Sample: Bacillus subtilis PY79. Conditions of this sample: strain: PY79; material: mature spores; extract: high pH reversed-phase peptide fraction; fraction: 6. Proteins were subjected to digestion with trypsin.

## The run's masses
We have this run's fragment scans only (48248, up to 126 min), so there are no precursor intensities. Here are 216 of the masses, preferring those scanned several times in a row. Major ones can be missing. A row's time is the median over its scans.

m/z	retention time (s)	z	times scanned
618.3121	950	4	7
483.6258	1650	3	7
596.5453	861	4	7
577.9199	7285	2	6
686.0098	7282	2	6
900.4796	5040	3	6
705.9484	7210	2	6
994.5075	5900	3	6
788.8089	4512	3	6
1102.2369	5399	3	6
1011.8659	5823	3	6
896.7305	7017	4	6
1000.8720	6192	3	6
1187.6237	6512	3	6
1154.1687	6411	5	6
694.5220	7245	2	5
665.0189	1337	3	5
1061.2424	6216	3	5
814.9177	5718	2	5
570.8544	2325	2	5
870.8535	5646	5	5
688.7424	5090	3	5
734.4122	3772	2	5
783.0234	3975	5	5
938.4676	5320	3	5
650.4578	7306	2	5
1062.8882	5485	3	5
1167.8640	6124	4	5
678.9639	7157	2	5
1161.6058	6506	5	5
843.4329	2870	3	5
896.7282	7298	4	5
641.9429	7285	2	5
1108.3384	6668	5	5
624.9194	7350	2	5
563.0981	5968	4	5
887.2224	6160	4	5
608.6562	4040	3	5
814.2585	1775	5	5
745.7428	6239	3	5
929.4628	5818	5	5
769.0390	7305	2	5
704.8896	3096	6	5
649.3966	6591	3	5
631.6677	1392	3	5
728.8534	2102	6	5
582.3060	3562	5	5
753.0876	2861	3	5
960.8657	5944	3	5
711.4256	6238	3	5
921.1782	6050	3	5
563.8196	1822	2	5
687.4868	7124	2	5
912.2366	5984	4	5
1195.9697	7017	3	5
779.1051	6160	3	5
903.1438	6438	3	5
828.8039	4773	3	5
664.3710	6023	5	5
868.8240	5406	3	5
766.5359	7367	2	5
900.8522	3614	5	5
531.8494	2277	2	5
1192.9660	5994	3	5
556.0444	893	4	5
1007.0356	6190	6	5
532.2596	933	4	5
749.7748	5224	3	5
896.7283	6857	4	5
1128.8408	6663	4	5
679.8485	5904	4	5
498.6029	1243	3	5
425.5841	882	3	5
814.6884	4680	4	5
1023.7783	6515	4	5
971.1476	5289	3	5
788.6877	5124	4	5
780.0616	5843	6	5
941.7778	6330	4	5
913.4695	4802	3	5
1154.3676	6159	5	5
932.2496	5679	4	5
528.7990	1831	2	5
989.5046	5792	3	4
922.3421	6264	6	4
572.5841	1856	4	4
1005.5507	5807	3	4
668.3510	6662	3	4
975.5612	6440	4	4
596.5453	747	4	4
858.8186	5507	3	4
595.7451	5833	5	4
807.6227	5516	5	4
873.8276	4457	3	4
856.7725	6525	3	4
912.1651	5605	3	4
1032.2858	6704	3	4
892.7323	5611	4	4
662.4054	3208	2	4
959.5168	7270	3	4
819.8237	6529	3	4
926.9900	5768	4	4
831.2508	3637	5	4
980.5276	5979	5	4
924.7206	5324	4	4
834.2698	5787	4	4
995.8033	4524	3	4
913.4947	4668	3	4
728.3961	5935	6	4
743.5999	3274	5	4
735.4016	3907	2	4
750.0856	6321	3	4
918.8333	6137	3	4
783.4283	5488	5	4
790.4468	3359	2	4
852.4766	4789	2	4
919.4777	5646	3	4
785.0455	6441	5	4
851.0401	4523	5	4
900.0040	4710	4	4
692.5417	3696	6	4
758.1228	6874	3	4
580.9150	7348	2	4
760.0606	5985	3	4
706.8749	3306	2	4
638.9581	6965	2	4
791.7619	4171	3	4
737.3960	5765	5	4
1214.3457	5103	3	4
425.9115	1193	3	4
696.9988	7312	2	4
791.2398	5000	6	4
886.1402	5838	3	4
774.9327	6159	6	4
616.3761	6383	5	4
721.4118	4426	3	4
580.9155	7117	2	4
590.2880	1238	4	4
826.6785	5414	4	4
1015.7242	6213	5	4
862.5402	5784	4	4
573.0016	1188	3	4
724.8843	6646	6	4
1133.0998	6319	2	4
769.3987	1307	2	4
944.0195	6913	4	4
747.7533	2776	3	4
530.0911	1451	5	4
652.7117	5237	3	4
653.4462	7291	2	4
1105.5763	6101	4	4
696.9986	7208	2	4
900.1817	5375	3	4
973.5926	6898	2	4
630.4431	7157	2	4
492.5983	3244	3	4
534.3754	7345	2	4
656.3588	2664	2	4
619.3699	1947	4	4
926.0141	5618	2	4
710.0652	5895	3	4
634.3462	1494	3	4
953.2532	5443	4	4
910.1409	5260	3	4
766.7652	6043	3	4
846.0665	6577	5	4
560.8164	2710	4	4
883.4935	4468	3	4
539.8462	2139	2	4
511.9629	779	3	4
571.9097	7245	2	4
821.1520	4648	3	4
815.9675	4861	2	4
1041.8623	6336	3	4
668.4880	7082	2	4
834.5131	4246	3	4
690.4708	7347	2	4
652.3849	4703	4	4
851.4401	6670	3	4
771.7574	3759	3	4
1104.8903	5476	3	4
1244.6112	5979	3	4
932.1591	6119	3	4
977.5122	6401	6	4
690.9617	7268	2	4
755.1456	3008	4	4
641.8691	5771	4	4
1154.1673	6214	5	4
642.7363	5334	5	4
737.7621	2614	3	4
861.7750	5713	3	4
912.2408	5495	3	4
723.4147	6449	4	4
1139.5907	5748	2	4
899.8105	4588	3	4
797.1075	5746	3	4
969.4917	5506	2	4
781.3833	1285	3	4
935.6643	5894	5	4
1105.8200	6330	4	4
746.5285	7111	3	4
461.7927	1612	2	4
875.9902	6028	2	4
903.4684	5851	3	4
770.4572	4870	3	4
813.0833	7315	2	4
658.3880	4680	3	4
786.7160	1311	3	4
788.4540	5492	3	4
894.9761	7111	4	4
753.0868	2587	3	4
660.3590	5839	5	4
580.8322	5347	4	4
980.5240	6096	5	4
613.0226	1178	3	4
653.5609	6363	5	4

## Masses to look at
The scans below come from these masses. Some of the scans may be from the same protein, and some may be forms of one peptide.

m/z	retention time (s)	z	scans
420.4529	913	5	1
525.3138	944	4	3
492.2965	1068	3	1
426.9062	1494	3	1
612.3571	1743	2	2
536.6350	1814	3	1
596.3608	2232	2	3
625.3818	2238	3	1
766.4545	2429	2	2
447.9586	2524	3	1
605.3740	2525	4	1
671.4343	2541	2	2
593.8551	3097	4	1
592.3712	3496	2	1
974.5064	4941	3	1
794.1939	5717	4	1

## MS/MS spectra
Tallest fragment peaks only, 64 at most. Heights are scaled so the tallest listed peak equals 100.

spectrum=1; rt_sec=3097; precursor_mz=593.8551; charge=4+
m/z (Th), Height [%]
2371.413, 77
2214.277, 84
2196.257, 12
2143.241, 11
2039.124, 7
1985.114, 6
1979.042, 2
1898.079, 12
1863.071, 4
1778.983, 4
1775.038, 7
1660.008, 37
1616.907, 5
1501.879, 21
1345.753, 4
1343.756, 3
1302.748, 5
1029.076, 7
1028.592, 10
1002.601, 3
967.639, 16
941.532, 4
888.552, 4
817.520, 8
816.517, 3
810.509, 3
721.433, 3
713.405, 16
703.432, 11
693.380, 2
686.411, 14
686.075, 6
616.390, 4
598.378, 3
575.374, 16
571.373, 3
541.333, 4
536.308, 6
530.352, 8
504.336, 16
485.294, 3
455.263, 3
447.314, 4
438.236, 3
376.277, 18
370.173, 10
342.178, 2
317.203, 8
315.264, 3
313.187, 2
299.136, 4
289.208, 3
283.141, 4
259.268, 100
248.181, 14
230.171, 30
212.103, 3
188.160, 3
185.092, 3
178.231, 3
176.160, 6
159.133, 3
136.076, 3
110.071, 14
Explained peaks:
| m/z | ion |
|---|---|
| 376.28 | y1 |
| 967.64 | y4 |
| 1302.75 | y7 |
| 1660.01 | y8 |
| 1775.04 | y9 |
| 686.08 | y12³⁺ |
| 317.20 | b1 |
| 485.29 | b3 |
| 598.38 | b4 |
| 713.41 | b5 |
| 289.21 | a1 |
| 136.08 | immonium Y |
| 230.17 | intact tag |
| 686.41 | y12³⁺+i |
Candidate sequences:
1. (+229.16)-SPALN(+0.98)K(+229.16)GYN(+0.98)SFK(+229.16)K(+229.16) (0.99)
Source protein: Small ribosomal subunit protein uS12 (rpsL, P21472)

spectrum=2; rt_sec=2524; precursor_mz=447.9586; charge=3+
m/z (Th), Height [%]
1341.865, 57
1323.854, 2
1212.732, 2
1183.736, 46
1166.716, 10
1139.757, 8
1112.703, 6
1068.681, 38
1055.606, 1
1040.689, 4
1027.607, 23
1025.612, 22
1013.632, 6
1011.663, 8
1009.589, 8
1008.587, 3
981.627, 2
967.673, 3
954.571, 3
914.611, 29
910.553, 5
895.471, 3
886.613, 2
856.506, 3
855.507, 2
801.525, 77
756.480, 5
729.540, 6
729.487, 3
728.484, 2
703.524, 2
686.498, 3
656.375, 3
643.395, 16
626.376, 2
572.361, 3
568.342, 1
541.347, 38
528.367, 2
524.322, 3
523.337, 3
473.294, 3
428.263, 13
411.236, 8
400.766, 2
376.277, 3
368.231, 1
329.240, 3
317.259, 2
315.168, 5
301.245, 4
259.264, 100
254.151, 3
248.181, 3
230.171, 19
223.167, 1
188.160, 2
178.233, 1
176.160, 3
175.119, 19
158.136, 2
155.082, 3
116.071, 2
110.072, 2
Explained peaks:
| m/z | ion |
|---|---|
| 175.12 | y1 |
| 428.26 | y4 |
| 541.35 | y5 |
| 656.38 | y6 |
| 1013.63 | y7 |
| 329.24 | b1 |
| 686.50 | b2 |
| 801.53 | b3 |
| 914.61 | b4 |
| 1011.66 | b5 |
| 1068.68 | b6 |
| 411.24 | y4-NH3 |
| 524.32 | y5-NH3 |
| 301.25 | a1 |
| 886.61 | a4 |
| 1040.69 | a6 |
| 1341.87 | parent |
| 254.15 | internal-PGV |
| 230.17 | intact tag |
Candidate sequences:
1. (+229.16)-VK(+229.16)DLPGVR (0.99)
Source protein: Small ribosomal subunit protein uS12 (rpsL, P21472)

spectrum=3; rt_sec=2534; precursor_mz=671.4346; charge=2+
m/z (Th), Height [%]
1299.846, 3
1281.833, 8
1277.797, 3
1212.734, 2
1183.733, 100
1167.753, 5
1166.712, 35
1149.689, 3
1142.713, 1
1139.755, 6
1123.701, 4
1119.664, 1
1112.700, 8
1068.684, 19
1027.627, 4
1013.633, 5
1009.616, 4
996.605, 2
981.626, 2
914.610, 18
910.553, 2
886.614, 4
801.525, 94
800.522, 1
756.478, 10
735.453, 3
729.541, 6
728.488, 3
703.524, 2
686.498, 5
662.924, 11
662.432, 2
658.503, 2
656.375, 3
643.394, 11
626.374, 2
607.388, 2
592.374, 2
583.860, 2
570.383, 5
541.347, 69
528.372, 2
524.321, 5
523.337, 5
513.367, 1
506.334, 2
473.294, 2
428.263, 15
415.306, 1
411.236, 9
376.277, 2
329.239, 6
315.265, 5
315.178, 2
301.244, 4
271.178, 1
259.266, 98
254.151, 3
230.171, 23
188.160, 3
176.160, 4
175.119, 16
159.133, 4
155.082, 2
Same neutral mass as scan 2, in a different charge state and at about the same time. Recurring here: that scan's b3, b4, b6, y1, y4, y5, y6 and y7.
Explained peaks:
| m/z | ion |
|---|---|
| 175.12 | y1 |
| 428.26 | y4 |
| 541.35 | y5 |
| 271.18 | y5²⁺ |
| 656.38 | y6 |
| 1013.63 | y7 |
| 329.24 | b1 |
| 686.50 | b2 |
| 801.53 | b3 |
| 914.61 | b4 |
| 506.33 | b5²⁺ |
| 1068.68 | b6 |
| 1167.75 | b7 |
| 411.24 | y4-NH3 |
| 524.32 | y5-NH3 |
| 996.61 | y7-NH3 |
| 301.24 | a1 |
| 658.50 | a2 |
| 886.61 | a4 |
| 1139.76 | a7 |
| 662.43 | parent-H2O²⁺ |
| 662.92 | parent-NH3²⁺ |
| 155.08 | internal-PG |
| 254.15 | internal-PGV |
| 473.29 | internal-K(+229.16)D |
| 230.17 | intact tag |
Candidate sequences:
1. (+229.16)-VK(+229.16)DLPGVR (0.99)
Source protein: Small ribosomal subunit protein uS12 (rpsL, P21472)

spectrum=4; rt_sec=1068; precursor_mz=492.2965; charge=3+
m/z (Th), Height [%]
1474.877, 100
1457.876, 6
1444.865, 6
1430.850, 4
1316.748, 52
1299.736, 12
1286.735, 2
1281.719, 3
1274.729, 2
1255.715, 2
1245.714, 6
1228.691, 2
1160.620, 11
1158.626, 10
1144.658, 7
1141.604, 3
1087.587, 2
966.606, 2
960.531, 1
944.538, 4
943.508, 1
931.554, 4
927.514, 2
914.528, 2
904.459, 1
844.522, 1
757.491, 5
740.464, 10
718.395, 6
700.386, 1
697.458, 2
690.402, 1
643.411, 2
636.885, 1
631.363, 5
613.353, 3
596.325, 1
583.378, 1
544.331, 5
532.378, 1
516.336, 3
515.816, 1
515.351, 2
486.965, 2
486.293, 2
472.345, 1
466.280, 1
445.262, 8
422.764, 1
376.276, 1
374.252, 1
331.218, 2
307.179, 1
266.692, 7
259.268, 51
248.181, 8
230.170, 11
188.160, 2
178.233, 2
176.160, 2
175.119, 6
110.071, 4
Explained peaks:
| m/z | ion |
|---|---|
| 175.12 | y1 |
| 532.38 | y2 |
| 266.69 | y2²⁺ |
| 757.49 | y4 |
| 844.52 | y5 |
| 422.76 | y5²⁺ |
| 931.55 | y6 |
| 466.28 | y6²⁺ |
| 515.82 | y7²⁺ |
| 1144.66 | y8 |
| 331.22 | b1 |
| 445.26 | b2 |
| 544.33 | b3 |
| 631.36 | b4 |
| 718.40 | b5 |
| 943.51 | b7 |
| 515.35 | y2-NH3 |
| 643.41 | y3-NH3 |
| 740.46 | y4-NH3 |
| 914.53 | y6-NH3 |
| 613.35 | b4-H2O |
| 700.39 | b5-H2O |
| 516.34 | a3 |
| 690.40 | a5 |
| 486.29 | parent-H2O³⁺ |
| 1474.88 | parent |
| 583.38 | internal-PQK(+229.16) |
| 230.17 | intact tag |
Candidate sequences:
1. (+229.16)-TNVSSPQK(+229.16)R (0.99)
Source protein: Small ribosomal subunit protein uS12 (rpsL, P21472)

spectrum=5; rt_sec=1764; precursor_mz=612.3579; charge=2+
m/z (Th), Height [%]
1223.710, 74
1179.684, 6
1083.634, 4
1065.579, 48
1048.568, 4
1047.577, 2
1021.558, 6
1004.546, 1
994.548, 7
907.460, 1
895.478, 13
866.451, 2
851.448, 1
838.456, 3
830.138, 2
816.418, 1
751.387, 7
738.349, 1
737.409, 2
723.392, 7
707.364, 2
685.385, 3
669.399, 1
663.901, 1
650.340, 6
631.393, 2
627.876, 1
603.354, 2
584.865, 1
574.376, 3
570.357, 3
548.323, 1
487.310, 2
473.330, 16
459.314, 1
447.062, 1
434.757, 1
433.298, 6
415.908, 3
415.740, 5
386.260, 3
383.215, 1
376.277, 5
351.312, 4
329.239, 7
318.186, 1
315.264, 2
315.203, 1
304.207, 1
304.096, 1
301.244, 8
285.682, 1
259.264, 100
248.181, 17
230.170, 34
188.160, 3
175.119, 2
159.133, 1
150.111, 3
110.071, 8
Explained peaks:
| m/z | ion |
|---|---|
| 376.28 | y1 |
| 473.33 | y2 |
| 574.38 | y3 |
| 737.41 | y4 |
| 838.46 | y5 |
| 895.48 | y6 |
| 329.24 | b1 |
| 386.26 | b2 |
| 487.31 | b3 |
| 650.34 | b4 |
| 751.39 | b5 |
| 301.24 | a1 |
| 459.31 | a3 |
| 723.39 | a5 |
| 603.35 | parent-H2O²⁺ |
| 1223.71 | parent |
| 230.17 | intact tag |
Candidate sequences:
1. (+229.16)-VGTM(+31.99)TPK(+229.16) (0.90)
Source protein: Small ribosomal subunit protein uS12 (rpsL, P21472)

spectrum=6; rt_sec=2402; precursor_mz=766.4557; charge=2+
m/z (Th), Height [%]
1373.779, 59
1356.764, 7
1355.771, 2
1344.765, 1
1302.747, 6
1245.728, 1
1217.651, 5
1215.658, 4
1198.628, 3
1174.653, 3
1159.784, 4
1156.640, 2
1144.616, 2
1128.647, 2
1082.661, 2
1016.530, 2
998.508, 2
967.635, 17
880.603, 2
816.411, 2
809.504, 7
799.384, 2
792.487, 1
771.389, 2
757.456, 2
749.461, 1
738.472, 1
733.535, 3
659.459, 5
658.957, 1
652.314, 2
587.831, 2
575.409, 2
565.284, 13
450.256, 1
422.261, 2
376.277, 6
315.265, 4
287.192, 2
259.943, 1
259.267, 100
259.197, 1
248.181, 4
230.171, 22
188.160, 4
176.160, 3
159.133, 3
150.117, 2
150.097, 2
Explained peaks:
| m/z | ion |
|---|---|
| 376.28 | y1 |
| 733.54 | y2 |
| 880.60 | y3 |
| 967.64 | y4 |
| 1082.66 | y5 |
| 1245.73 | y6 |
| 287.19 | b1 |
| 450.26 | b2 |
| 565.28 | b3 |
| 652.31 | b4 |
| 799.38 | b5 |
| 1156.64 | b6 |
| 259.20 | a1 |
| 422.26 | a2 |
| 771.39 | a5 |
| 1128.65 | a6 |
| 757.46 | parent-H2O²⁺ |
| 230.17 | intact tag |
Candidate sequences:
1. (+229.16)-GYN(+0.98)SFK(+229.16)K(+229.16) (0.99)
Source protein: Small ribosomal subunit protein uS12 (rpsL, P21472)

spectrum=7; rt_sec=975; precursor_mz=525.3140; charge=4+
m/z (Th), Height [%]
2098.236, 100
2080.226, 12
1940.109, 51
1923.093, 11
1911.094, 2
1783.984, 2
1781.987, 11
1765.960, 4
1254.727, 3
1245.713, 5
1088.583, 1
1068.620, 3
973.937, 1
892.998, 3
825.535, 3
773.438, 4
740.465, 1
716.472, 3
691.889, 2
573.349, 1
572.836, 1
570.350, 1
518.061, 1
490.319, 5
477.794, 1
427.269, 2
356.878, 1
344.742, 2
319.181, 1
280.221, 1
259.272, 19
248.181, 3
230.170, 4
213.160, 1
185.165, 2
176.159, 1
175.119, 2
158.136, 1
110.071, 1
Against scan 4, the neutral mass is about 623.36 Da heavier. Shared peaks include scan 4's y1. Moved by the same mass: that scan's b2 to 1068.62 (b5 here), b4 to 1254.73 (b7 here).
Explained peaks:
| m/z | ion |
|---|---|
| 175.12 | y1 |
| 572.84 | y8²⁺ |
| 1245.71 | y9 |
| 691.89 | y10²⁺ |
| 716.47 | b2 |
| 427.27 | b3²⁺ |
| 477.79 | b4²⁺ |
| 1068.62 | b5 |
| 356.88 | b5³⁺ |
| 1254.73 | b7 |
| 740.47 | y4-NH3 |
| 825.54 | a3 |
| 2098.24 | parent |
| 110.07 | immonium H |
| 230.17 | intact tag |
Candidate sequences:
1. (+229.16)-K(+229.16)EHTNVSSPQK(+229.16)R (0.90)
Source protein: Small ribosomal subunit protein uS12 (rpsL, P21472)

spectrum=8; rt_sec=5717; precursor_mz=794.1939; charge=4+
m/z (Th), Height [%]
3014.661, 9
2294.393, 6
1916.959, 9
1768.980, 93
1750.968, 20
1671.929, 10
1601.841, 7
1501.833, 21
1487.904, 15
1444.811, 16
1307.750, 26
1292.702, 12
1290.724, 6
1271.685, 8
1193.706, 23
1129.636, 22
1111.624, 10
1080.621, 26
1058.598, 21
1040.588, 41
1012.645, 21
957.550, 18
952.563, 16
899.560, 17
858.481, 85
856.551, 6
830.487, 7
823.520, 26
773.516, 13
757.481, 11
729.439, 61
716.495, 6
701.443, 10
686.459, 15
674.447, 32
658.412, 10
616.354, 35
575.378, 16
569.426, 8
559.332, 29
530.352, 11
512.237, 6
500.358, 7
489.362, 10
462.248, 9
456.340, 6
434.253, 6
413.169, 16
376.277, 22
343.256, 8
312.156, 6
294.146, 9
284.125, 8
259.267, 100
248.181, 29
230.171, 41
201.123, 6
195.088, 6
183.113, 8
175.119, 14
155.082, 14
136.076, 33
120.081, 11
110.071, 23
Explained peaks:
| m/z | ion |
|---|---|
| 175.12 | y1 |
| 500.36 | y4 |
| 686.46 | y6 |
| 823.52 | y7 |
| 952.56 | y8 |
| 1080.62 | y9 |
| 1193.71 | y10 |
| 1307.75 | y11 |
| 1444.81 | y12 |
| 1501.83 | y13 |
| 1671.93 | y15 |
| 1768.98 | y16 |
| 343.26 | b1 |
| 559.33 | b3 |
| 616.35 | b4 |
| 729.44 | b5 |
| 858.48 | b6 |
| 957.55 | b7 |
| 1058.60 | b8 |
| 1129.64 | b9 |
| 1292.70 | b10 |
| 1290.72 | y11-NH3 |
| 1750.97 | y16-H2O |
| 1040.59 | b8-H2O |
| 701.44 | a5 |
| 830.49 | a6 |
| 155.08 | internal-PG |
| 183.11 | internal-VT-H2O |
| 195.09 | internal-GH |
| 201.12 | internal-VT |
| 462.25 | internal-PGIGH |
| 110.07 | immonium H |
| 136.08 | immonium Y |
| 230.17 | intact tag |
Candidate sequences:
1. (+229.16)-LTN(+0.98)GIEVTAYIPGIGHNLQEHSVVLIR (0.98)
Source protein: Small ribosomal subunit protein uS12 (rpsL, P21472)

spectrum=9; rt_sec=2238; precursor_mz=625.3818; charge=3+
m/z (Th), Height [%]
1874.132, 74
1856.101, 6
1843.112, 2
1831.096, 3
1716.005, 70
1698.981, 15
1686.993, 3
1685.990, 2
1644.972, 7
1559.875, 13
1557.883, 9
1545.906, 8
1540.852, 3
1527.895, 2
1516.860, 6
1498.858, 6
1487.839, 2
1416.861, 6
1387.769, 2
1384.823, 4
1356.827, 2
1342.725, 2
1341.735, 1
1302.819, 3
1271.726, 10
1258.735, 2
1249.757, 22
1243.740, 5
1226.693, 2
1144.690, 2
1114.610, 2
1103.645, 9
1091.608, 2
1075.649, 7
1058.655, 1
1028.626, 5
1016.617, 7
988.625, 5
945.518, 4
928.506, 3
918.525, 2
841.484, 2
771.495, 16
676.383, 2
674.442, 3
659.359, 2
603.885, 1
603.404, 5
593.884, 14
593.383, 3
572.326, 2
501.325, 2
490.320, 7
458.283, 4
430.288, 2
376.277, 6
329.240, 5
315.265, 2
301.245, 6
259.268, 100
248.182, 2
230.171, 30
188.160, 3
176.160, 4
Explained peaks:
| m/z | ion |
|---|---|
| 376.28 | y1 |
| 490.32 | y2 |
| 603.40 | y3 |
| 674.44 | y4 |
| 771.50 | y5 |
| 1302.82 | y8 |
| 1416.86 | y9 |
| 1545.91 | y10 |
| 329.24 | b1 |
| 458.28 | b2 |
| 572.33 | b3 |
| 659.36 | b4 |
| 1016.62 | b5 |
| 1103.65 | b6 |
| 1384.82 | b9 |
| 1498.86 | b10 |
| 1527.90 | y10-H2O |
| 301.25 | a1 |
| 430.29 | a2 |
| 988.63 | a5 |
| 1075.65 | a6 |
| 1356.83 | a9 |
| 1874.13 | parent |
| 230.17 | intact tag |
Candidate sequences:
1. (+229.16)-VENSK(+229.16)SPALNK(+229.16) (0.99)
Source protein: Small ribosomal subunit protein uS12 (rpsL, P21472)

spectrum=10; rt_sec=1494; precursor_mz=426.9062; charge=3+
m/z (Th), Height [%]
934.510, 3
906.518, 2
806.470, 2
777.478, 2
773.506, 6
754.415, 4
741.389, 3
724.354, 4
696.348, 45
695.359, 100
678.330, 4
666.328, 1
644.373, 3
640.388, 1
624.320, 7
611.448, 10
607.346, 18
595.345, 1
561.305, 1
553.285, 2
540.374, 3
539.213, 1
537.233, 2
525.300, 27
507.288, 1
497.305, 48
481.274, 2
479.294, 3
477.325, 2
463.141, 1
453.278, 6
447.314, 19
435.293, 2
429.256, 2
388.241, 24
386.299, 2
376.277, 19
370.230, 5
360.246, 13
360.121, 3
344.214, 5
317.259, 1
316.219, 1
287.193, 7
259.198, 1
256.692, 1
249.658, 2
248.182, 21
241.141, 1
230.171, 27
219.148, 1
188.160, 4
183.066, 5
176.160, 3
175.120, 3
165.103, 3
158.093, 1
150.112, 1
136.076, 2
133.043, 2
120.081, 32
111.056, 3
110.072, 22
Explained peaks:
| m/z | ion |
|---|---|
| 376.28 | y1 |
| 447.31 | y2 |
| 607.35 | y3 |
| 754.42 | y4 |
| 287.19 | b1 |
| 388.24 | b2 |
| 525.30 | b3 |
| 370.23 | b2-H2O |
| 507.29 | b3-H2O |
| 259.20 | a1 |
| 360.25 | a2 |
| 497.31 | a3 |
| 110.07 | immonium H |
| 120.08 | immonium F |
| 133.04 | immonium C(cam) |
| 230.17 | intact tag |
Candidate sequences:
1. (+229.16)-GTHFC(+57.02)AK(+229.16) (0.99)
Source protein: Formamidopyrimidine-DNA glycosylase (mutM, O34403)

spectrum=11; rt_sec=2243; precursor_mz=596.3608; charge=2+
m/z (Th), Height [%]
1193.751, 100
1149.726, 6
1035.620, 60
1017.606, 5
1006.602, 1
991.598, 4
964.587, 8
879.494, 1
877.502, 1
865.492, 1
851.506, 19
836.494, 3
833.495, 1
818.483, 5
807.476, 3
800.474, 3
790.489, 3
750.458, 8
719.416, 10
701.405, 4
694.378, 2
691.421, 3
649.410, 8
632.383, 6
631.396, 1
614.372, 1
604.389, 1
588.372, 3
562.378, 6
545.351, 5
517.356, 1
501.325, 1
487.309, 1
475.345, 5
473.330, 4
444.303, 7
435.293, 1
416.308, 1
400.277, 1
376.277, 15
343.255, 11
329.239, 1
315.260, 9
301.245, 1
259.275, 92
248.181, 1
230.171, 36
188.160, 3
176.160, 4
Compared with scan 5, this peptide measures about 31.99 Da lighter. Recurring here: that scan's b1, b3, y1 and y2.
Explained peaks:
| m/z | ion |
|---|---|
| 376.28 | y1 |
| 473.33 | y2 |
| 329.24 | b1 |
| 487.31 | b3 |
| 301.25 | a1 |
| 230.17 | intact tag |
Candidate sequences:
1. (+229.16)-VGTMTPK(+229.16) (0.90)
Source protein: Small ribosomal subunit protein uS12 (rpsL, P21472)

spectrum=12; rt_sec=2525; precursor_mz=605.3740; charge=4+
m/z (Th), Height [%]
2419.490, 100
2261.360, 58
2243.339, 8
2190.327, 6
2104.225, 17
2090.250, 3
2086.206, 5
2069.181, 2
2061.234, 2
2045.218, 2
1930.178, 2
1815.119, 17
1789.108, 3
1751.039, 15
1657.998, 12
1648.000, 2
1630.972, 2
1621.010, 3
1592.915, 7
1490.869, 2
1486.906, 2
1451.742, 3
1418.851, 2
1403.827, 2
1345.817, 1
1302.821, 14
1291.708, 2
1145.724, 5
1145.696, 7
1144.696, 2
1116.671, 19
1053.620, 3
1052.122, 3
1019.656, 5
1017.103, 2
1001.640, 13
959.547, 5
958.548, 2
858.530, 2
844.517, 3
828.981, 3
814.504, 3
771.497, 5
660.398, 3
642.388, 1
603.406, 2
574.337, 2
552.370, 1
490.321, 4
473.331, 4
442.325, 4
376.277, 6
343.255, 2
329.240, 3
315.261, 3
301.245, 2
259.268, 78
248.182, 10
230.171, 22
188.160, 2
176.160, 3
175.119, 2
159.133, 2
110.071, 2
Relative to scan 9, the neutral mass is about 544.34 Da heavier. The peaks in common include scan 9's b1, y1, y2, y3, y5 and y8. Shifted by that mass: scan 9's b3 to 1116.67 (b6 here), b6 to 1648.00 (b9 here), y10 to 2090.25 (y13 here).
Explained peaks:
| m/z | ion |
|---|---|
| 376.28 | y1 |
| 490.32 | y2 |
| 603.41 | y3 |
| 771.50 | y5 |
| 858.53 | y6 |
| 1302.82 | y8 |
| 2090.25 | y13 |
| 329.24 | b1 |
| 1001.64 | b5 |
| 1116.67 | b6 |
| 1648.00 | b9 |
| 1630.97 | b9-NH3 |
| 301.25 | a1 |
| 230.17 | intact tag |
Candidate sequences:
1. (+229.16)-VSK(+229.16)VEN(+0.98)SK(+229.16)SPALNK(+229.16) (0.90)
Source protein: Small ribosomal subunit protein uS12 (rpsL, P21472)

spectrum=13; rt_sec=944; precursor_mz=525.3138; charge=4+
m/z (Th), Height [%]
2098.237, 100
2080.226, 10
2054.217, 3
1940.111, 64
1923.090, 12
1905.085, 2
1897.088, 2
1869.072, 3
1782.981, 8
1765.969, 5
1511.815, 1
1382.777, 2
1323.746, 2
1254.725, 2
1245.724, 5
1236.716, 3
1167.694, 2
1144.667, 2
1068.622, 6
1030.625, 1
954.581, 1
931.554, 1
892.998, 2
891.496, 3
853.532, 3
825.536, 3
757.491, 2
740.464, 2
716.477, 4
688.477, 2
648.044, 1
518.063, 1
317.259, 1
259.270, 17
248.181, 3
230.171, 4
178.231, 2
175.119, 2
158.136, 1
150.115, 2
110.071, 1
The same precursor as scan 7. Shared peaks include scan 7's b2, b5, b7, y1 and y9.
Explained peaks:
| m/z | ion |
|---|---|
| 175.12 | y1 |
| 757.49 | y4 |
| 931.55 | y6 |
| 1030.63 | y7 |
| 1144.67 | y8 |
| 1245.72 | y9 |
| 1382.78 | y10 |
| 1511.82 | y11 |
| 716.48 | b2 |
| 853.53 | b3 |
| 954.58 | b4 |
| 1068.62 | b5 |
| 1167.69 | b6 |
| 1254.73 | b7 |
| 740.46 | y4-NH3 |
| 1236.72 | b7-H2O |
| 1323.75 | b8-H2O |
| 688.48 | a2 |
| 825.54 | a3 |
| 2098.24 | parent |
| 110.07 | immonium H |
| 230.17 | intact tag |
Candidate sequences:
1. (+229.16)-K(+229.16)EHTNVSSPQK(+229.16)R (0.99)
Source protein: Small ribosomal subunit protein uS12 (rpsL, P21472)

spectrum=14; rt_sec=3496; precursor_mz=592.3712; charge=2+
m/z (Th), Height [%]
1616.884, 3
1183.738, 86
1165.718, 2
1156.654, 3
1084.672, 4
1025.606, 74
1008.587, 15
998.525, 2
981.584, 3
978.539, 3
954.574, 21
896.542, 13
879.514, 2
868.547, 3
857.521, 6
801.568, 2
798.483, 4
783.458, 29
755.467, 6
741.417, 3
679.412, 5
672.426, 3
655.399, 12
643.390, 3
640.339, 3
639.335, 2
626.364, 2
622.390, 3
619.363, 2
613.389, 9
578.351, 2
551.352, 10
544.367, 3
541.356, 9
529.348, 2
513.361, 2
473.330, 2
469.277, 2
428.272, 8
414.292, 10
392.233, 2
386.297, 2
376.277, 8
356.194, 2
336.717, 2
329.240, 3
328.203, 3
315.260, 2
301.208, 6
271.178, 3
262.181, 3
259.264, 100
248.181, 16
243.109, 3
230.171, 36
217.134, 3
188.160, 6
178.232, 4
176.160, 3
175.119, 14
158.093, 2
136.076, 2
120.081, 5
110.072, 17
Explained peaks:
| m/z | ion |
|---|---|
| 175.12 | y1 |
| 529.35 | y4 |
| 643.39 | y5 |
| 857.52 | y7 |
| 428.27 | b2 |
| 541.36 | b3 |
| 655.40 | b4 |
| 783.46 | b5 |
| 896.54 | b6 |
| 158.09 | y1-NH3 |
| 271.18 | y2-NH3 |
| 626.36 | y5-NH3 |
| 879.51 | b6-NH3 |
| 513.36 | a3 |
| 755.47 | a5 |
| 868.55 | a6 |
| 1183.74 | parent |
| 230.17 | intact tag |
Candidate sequences:
1. (+229.16)-PTINQLIR (0.99)
Source protein: Small ribosomal subunit protein uS12 (rpsL, P21472)

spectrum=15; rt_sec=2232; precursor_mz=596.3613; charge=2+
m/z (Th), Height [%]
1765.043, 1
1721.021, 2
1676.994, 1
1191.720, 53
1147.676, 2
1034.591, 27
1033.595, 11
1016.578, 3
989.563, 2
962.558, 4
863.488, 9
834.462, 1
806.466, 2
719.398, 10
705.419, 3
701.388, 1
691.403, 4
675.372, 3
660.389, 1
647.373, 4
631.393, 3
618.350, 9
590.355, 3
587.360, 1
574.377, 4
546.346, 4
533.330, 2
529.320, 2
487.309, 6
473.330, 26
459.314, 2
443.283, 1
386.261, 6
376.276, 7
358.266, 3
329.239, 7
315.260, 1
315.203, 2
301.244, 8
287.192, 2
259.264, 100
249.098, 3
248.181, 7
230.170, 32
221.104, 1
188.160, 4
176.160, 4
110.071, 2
The same precursor as scan 11 and at about the same time. Recurring here: scan 11's b1, b3, y1 and y2.
Explained peaks:
| m/z | ion |
|---|---|
| 376.28 | y1 |
| 473.33 | y2 |
| 574.38 | y3 |
| 705.42 | y4 |
| 806.47 | y5 |
| 863.49 | y6 |
| 329.24 | b1 |
| 386.26 | b2 |
| 487.31 | b3 |
| 618.35 | b4 |
| 719.40 | b5 |
| 701.39 | b5-H2O |
| 301.24 | a1 |
| 358.27 | a2 |
| 459.31 | a3 |
| 590.36 | a4 |
| 691.40 | a5 |
| 587.36 | parent-H2O²⁺ |
| 1191.72 | parent |
| 230.17 | intact tag |
Candidate sequences:
1. (+229.16)-VGTMTPK(+229.16) (0.99)
Source protein: Small ribosomal subunit protein uS12 (rpsL, P21472)

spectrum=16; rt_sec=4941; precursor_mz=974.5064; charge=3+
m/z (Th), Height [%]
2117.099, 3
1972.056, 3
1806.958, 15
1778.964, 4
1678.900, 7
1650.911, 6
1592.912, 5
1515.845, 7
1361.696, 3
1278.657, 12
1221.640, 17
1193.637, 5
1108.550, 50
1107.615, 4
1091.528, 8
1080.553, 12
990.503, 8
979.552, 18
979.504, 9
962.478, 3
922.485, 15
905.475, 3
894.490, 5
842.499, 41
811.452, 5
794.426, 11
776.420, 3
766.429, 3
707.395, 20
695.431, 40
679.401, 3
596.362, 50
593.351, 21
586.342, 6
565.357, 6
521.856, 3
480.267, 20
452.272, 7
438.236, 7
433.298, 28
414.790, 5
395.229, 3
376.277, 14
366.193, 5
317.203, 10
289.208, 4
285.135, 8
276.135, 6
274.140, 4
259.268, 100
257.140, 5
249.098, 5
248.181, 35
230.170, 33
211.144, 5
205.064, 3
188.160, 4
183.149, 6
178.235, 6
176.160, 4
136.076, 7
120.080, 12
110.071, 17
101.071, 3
Explained peaks:
| m/z | ion |
|---|---|
| 376.28 | y1 |
| 433.30 | y2 |
| 596.36 | y3 |
| 695.43 | y4 |
| 842.50 | y5 |
| 979.55 | y6 |
| 1107.62 | y7 |
| 317.20 | b1 |
| 480.27 | b2 |
| 593.35 | b3 |
| 707.40 | b4 |
| 794.43 | b5 |
| 922.49 | b6 |
| 979.50 | b7 |
| 1108.55 | b8 |
| 1221.64 | b9 |
| 1278.66 | b10 |
| 776.42 | b5-H2O |
| 962.48 | b7-NH3 |
| 1091.53 | b8-NH3 |
| 1361.70 | b11-CH4SO |
| 289.21 | a1 |
| 452.27 | a2 |
| 565.36 | a3 |
| 679.40 | a4 |
| 766.43 | a5 |
| 894.49 | a6 |
| 1080.55 | a8 |
| 1193.64 | a9 |
| 205.06 | internal-GM(+15.99) |
| 257.14 | internal-HF-CO |
| 276.14 | internal-FQ |
| 285.14 | internal-HF |
| 101.07 | immonium Q |
| 110.07 | immonium H |
| 120.08 | immonium F |
| 136.08 | immonium Y |
| 230.17 | intact tag |
Candidate sequences:
1. (+229.16)-SYINSQGEIGM(+15.99)FQLQHFVYGK(+229.16) via the M+1 peak (0.95)
Source protein: Formamidopyrimidine-DNA glycosylase (mutM, O34403)

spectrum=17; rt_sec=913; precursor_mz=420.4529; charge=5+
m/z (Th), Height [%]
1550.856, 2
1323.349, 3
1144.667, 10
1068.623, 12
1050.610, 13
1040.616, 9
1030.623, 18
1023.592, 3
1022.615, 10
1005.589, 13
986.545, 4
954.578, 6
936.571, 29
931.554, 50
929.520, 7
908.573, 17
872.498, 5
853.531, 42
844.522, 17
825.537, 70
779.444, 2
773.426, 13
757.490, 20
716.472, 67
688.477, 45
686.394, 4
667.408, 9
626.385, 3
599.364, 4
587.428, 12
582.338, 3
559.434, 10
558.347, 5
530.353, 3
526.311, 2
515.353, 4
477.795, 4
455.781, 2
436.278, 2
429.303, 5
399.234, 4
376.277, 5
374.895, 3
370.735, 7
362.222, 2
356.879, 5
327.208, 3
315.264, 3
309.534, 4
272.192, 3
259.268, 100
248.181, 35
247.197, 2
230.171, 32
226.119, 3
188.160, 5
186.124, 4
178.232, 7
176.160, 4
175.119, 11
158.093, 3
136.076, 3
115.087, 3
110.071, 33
The same neutral mass as scan 7, at another charge. Recurring here: scan 7's b2, b4²⁺, b5, b5³⁺ and y1.
Explained peaks:
| m/z | ion |
|---|---|
| 175.12 | y1 |
| 757.49 | y4 |
| 844.52 | y5 |
| 931.55 | y6 |
| 1030.62 | y7 |
| 1144.67 | y8 |
| 587.43 | b1 |
| 716.47 | b2 |
| 853.53 | b3 |
| 954.58 | b4 |
| 477.80 | b4²⁺ |
| 1068.62 | b5 |
| 356.88 | b5³⁺ |
| 158.09 | y1-NH3 |
| 515.35 | y2-NH3 |
| 370.74 | y4-NH3²⁺ |
| 936.57 | b4-H2O |
| 1050.61 | b5-H2O |
| 559.43 | a1 |
| 688.48 | a2 |
| 825.54 | a3 |
| 226.12 | internal-PQ |
| 110.07 | immonium H |
| 230.17 | intact tag |
Candidate sequences:
1. (+229.16)-K(+229.16)EHTNVSSPQK(+229.16)R (0.99)
Source protein: Small ribosomal subunit protein uS12 (rpsL, P21472)

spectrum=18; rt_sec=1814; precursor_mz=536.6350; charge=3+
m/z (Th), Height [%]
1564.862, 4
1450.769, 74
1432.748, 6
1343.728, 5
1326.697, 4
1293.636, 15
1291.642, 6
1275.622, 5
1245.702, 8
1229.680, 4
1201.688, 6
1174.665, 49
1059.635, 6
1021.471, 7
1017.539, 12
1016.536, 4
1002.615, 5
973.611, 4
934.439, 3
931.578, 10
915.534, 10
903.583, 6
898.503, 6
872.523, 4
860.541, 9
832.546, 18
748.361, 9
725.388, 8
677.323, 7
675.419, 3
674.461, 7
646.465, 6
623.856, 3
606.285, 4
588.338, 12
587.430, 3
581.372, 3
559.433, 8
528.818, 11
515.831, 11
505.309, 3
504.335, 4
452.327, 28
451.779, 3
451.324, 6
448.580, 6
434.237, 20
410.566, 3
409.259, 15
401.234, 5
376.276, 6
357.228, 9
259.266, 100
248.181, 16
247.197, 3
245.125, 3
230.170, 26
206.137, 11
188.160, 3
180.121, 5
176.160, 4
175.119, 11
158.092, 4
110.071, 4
Explained peaks:
| m/z | ion |
|---|---|
| 175.12 | y1 |
| 434.24 | y4 |
| 606.29 | y6 |
| 677.32 | y7 |
| 748.36 | y8 |
| 934.44 | y9 |
| 1021.47 | y10 |
| 587.43 | b1 |
| 674.46 | b2 |
| 860.54 | b3 |
| 931.58 | b4 |
| 1002.62 | b5 |
| 1059.64 | b6 |
| 1174.67 | b7 |
| 1245.70 | b8 |
| 158.09 | y1-NH3 |
| 245.13 | y2-NH3 |
| 559.43 | a1 |
| 646.47 | a2 |
| 832.55 | a3 |
| 903.58 | a4 |
| 230.17 | intact tag |
Candidate sequences:
1. (+229.16)-K(+229.16)SWAAGDATSR (0.99)
Source protein: Citrate/2-methylcitrate dehydratase (mmgE, P45859)

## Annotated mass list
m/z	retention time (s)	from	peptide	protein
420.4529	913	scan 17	(+229.16)-K(+229.16)EHTNVSSPQK(+229.16)R	rpsL
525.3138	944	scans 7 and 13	(+229.16)-K(+229.16)EHTNVSSPQK(+229.16)R	rpsL
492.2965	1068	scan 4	(+229.16)-TNVSSPQK(+229.16)R	rpsL
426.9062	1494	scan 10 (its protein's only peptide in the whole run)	(+229.16)-GTHFC(+57.02)AK(+229.16)	mutM (rests on one peptide)
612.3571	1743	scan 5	(+229.16)-VGTM(+31.99)TPK(+229.16)	rpsL
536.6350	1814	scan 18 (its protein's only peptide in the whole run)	(+229.16)-K(+229.16)SWAAGDATSR	mmgE (rests on one peptide)
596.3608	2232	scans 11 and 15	(+229.16)-VGTMTPK(+229.16)	rpsL
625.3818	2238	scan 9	(+229.16)-VENSK(+229.16)SPALNK(+229.16)	rpsL
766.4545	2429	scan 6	(+229.16)-GYN(+0.98)SFK(+229.16)K(+229.16)	rpsL
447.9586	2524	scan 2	(+229.16)-VK(+229.16)DLPGVR	rpsL
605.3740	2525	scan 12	(+229.16)-VSK(+229.16)VEN(+0.98)SK(+229.16)SPALNK(+229.16)	rpsL
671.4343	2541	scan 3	(+229.16)-VK(+229.16)DLPGVR	rpsL
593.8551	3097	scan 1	(+229.16)-SPALN(+0.98)K(+229.16)GYN(+0.98)SFK(+229.16)K(+229.16)	rpsL
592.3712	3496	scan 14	(+229.16)-PTINQLIR	rpsL
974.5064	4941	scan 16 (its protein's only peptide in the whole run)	(+229.16)-SYINSQGEIGM(+15.99)FQLQHFVYGK(+229.16) via the M+1 peak	mutM (rests on one peptide)
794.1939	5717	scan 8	(+229.16)-LTN(+0.98)GIEVTAYIPGIGHNLQEHSVVLIR	rpsL

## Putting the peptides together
- Scans 1, 2, 3, 4, 5, 6, 7, 8, 9, 11, 12, 13, 14, 15 and 17: 10 peptides of Small ribosomal subunit protein uS12 (rpsL, P21472). These scans cover residues 2-9, 13-44, 50-56, 70-96 and 100-107 of its 138 residues.
- Scans 10 and 16: 2 peptides of Formamidopyrimidine-DNA glycosylase (mutM, O34403). These scans cover residues 224-244 and 265-271 of its 276 residues.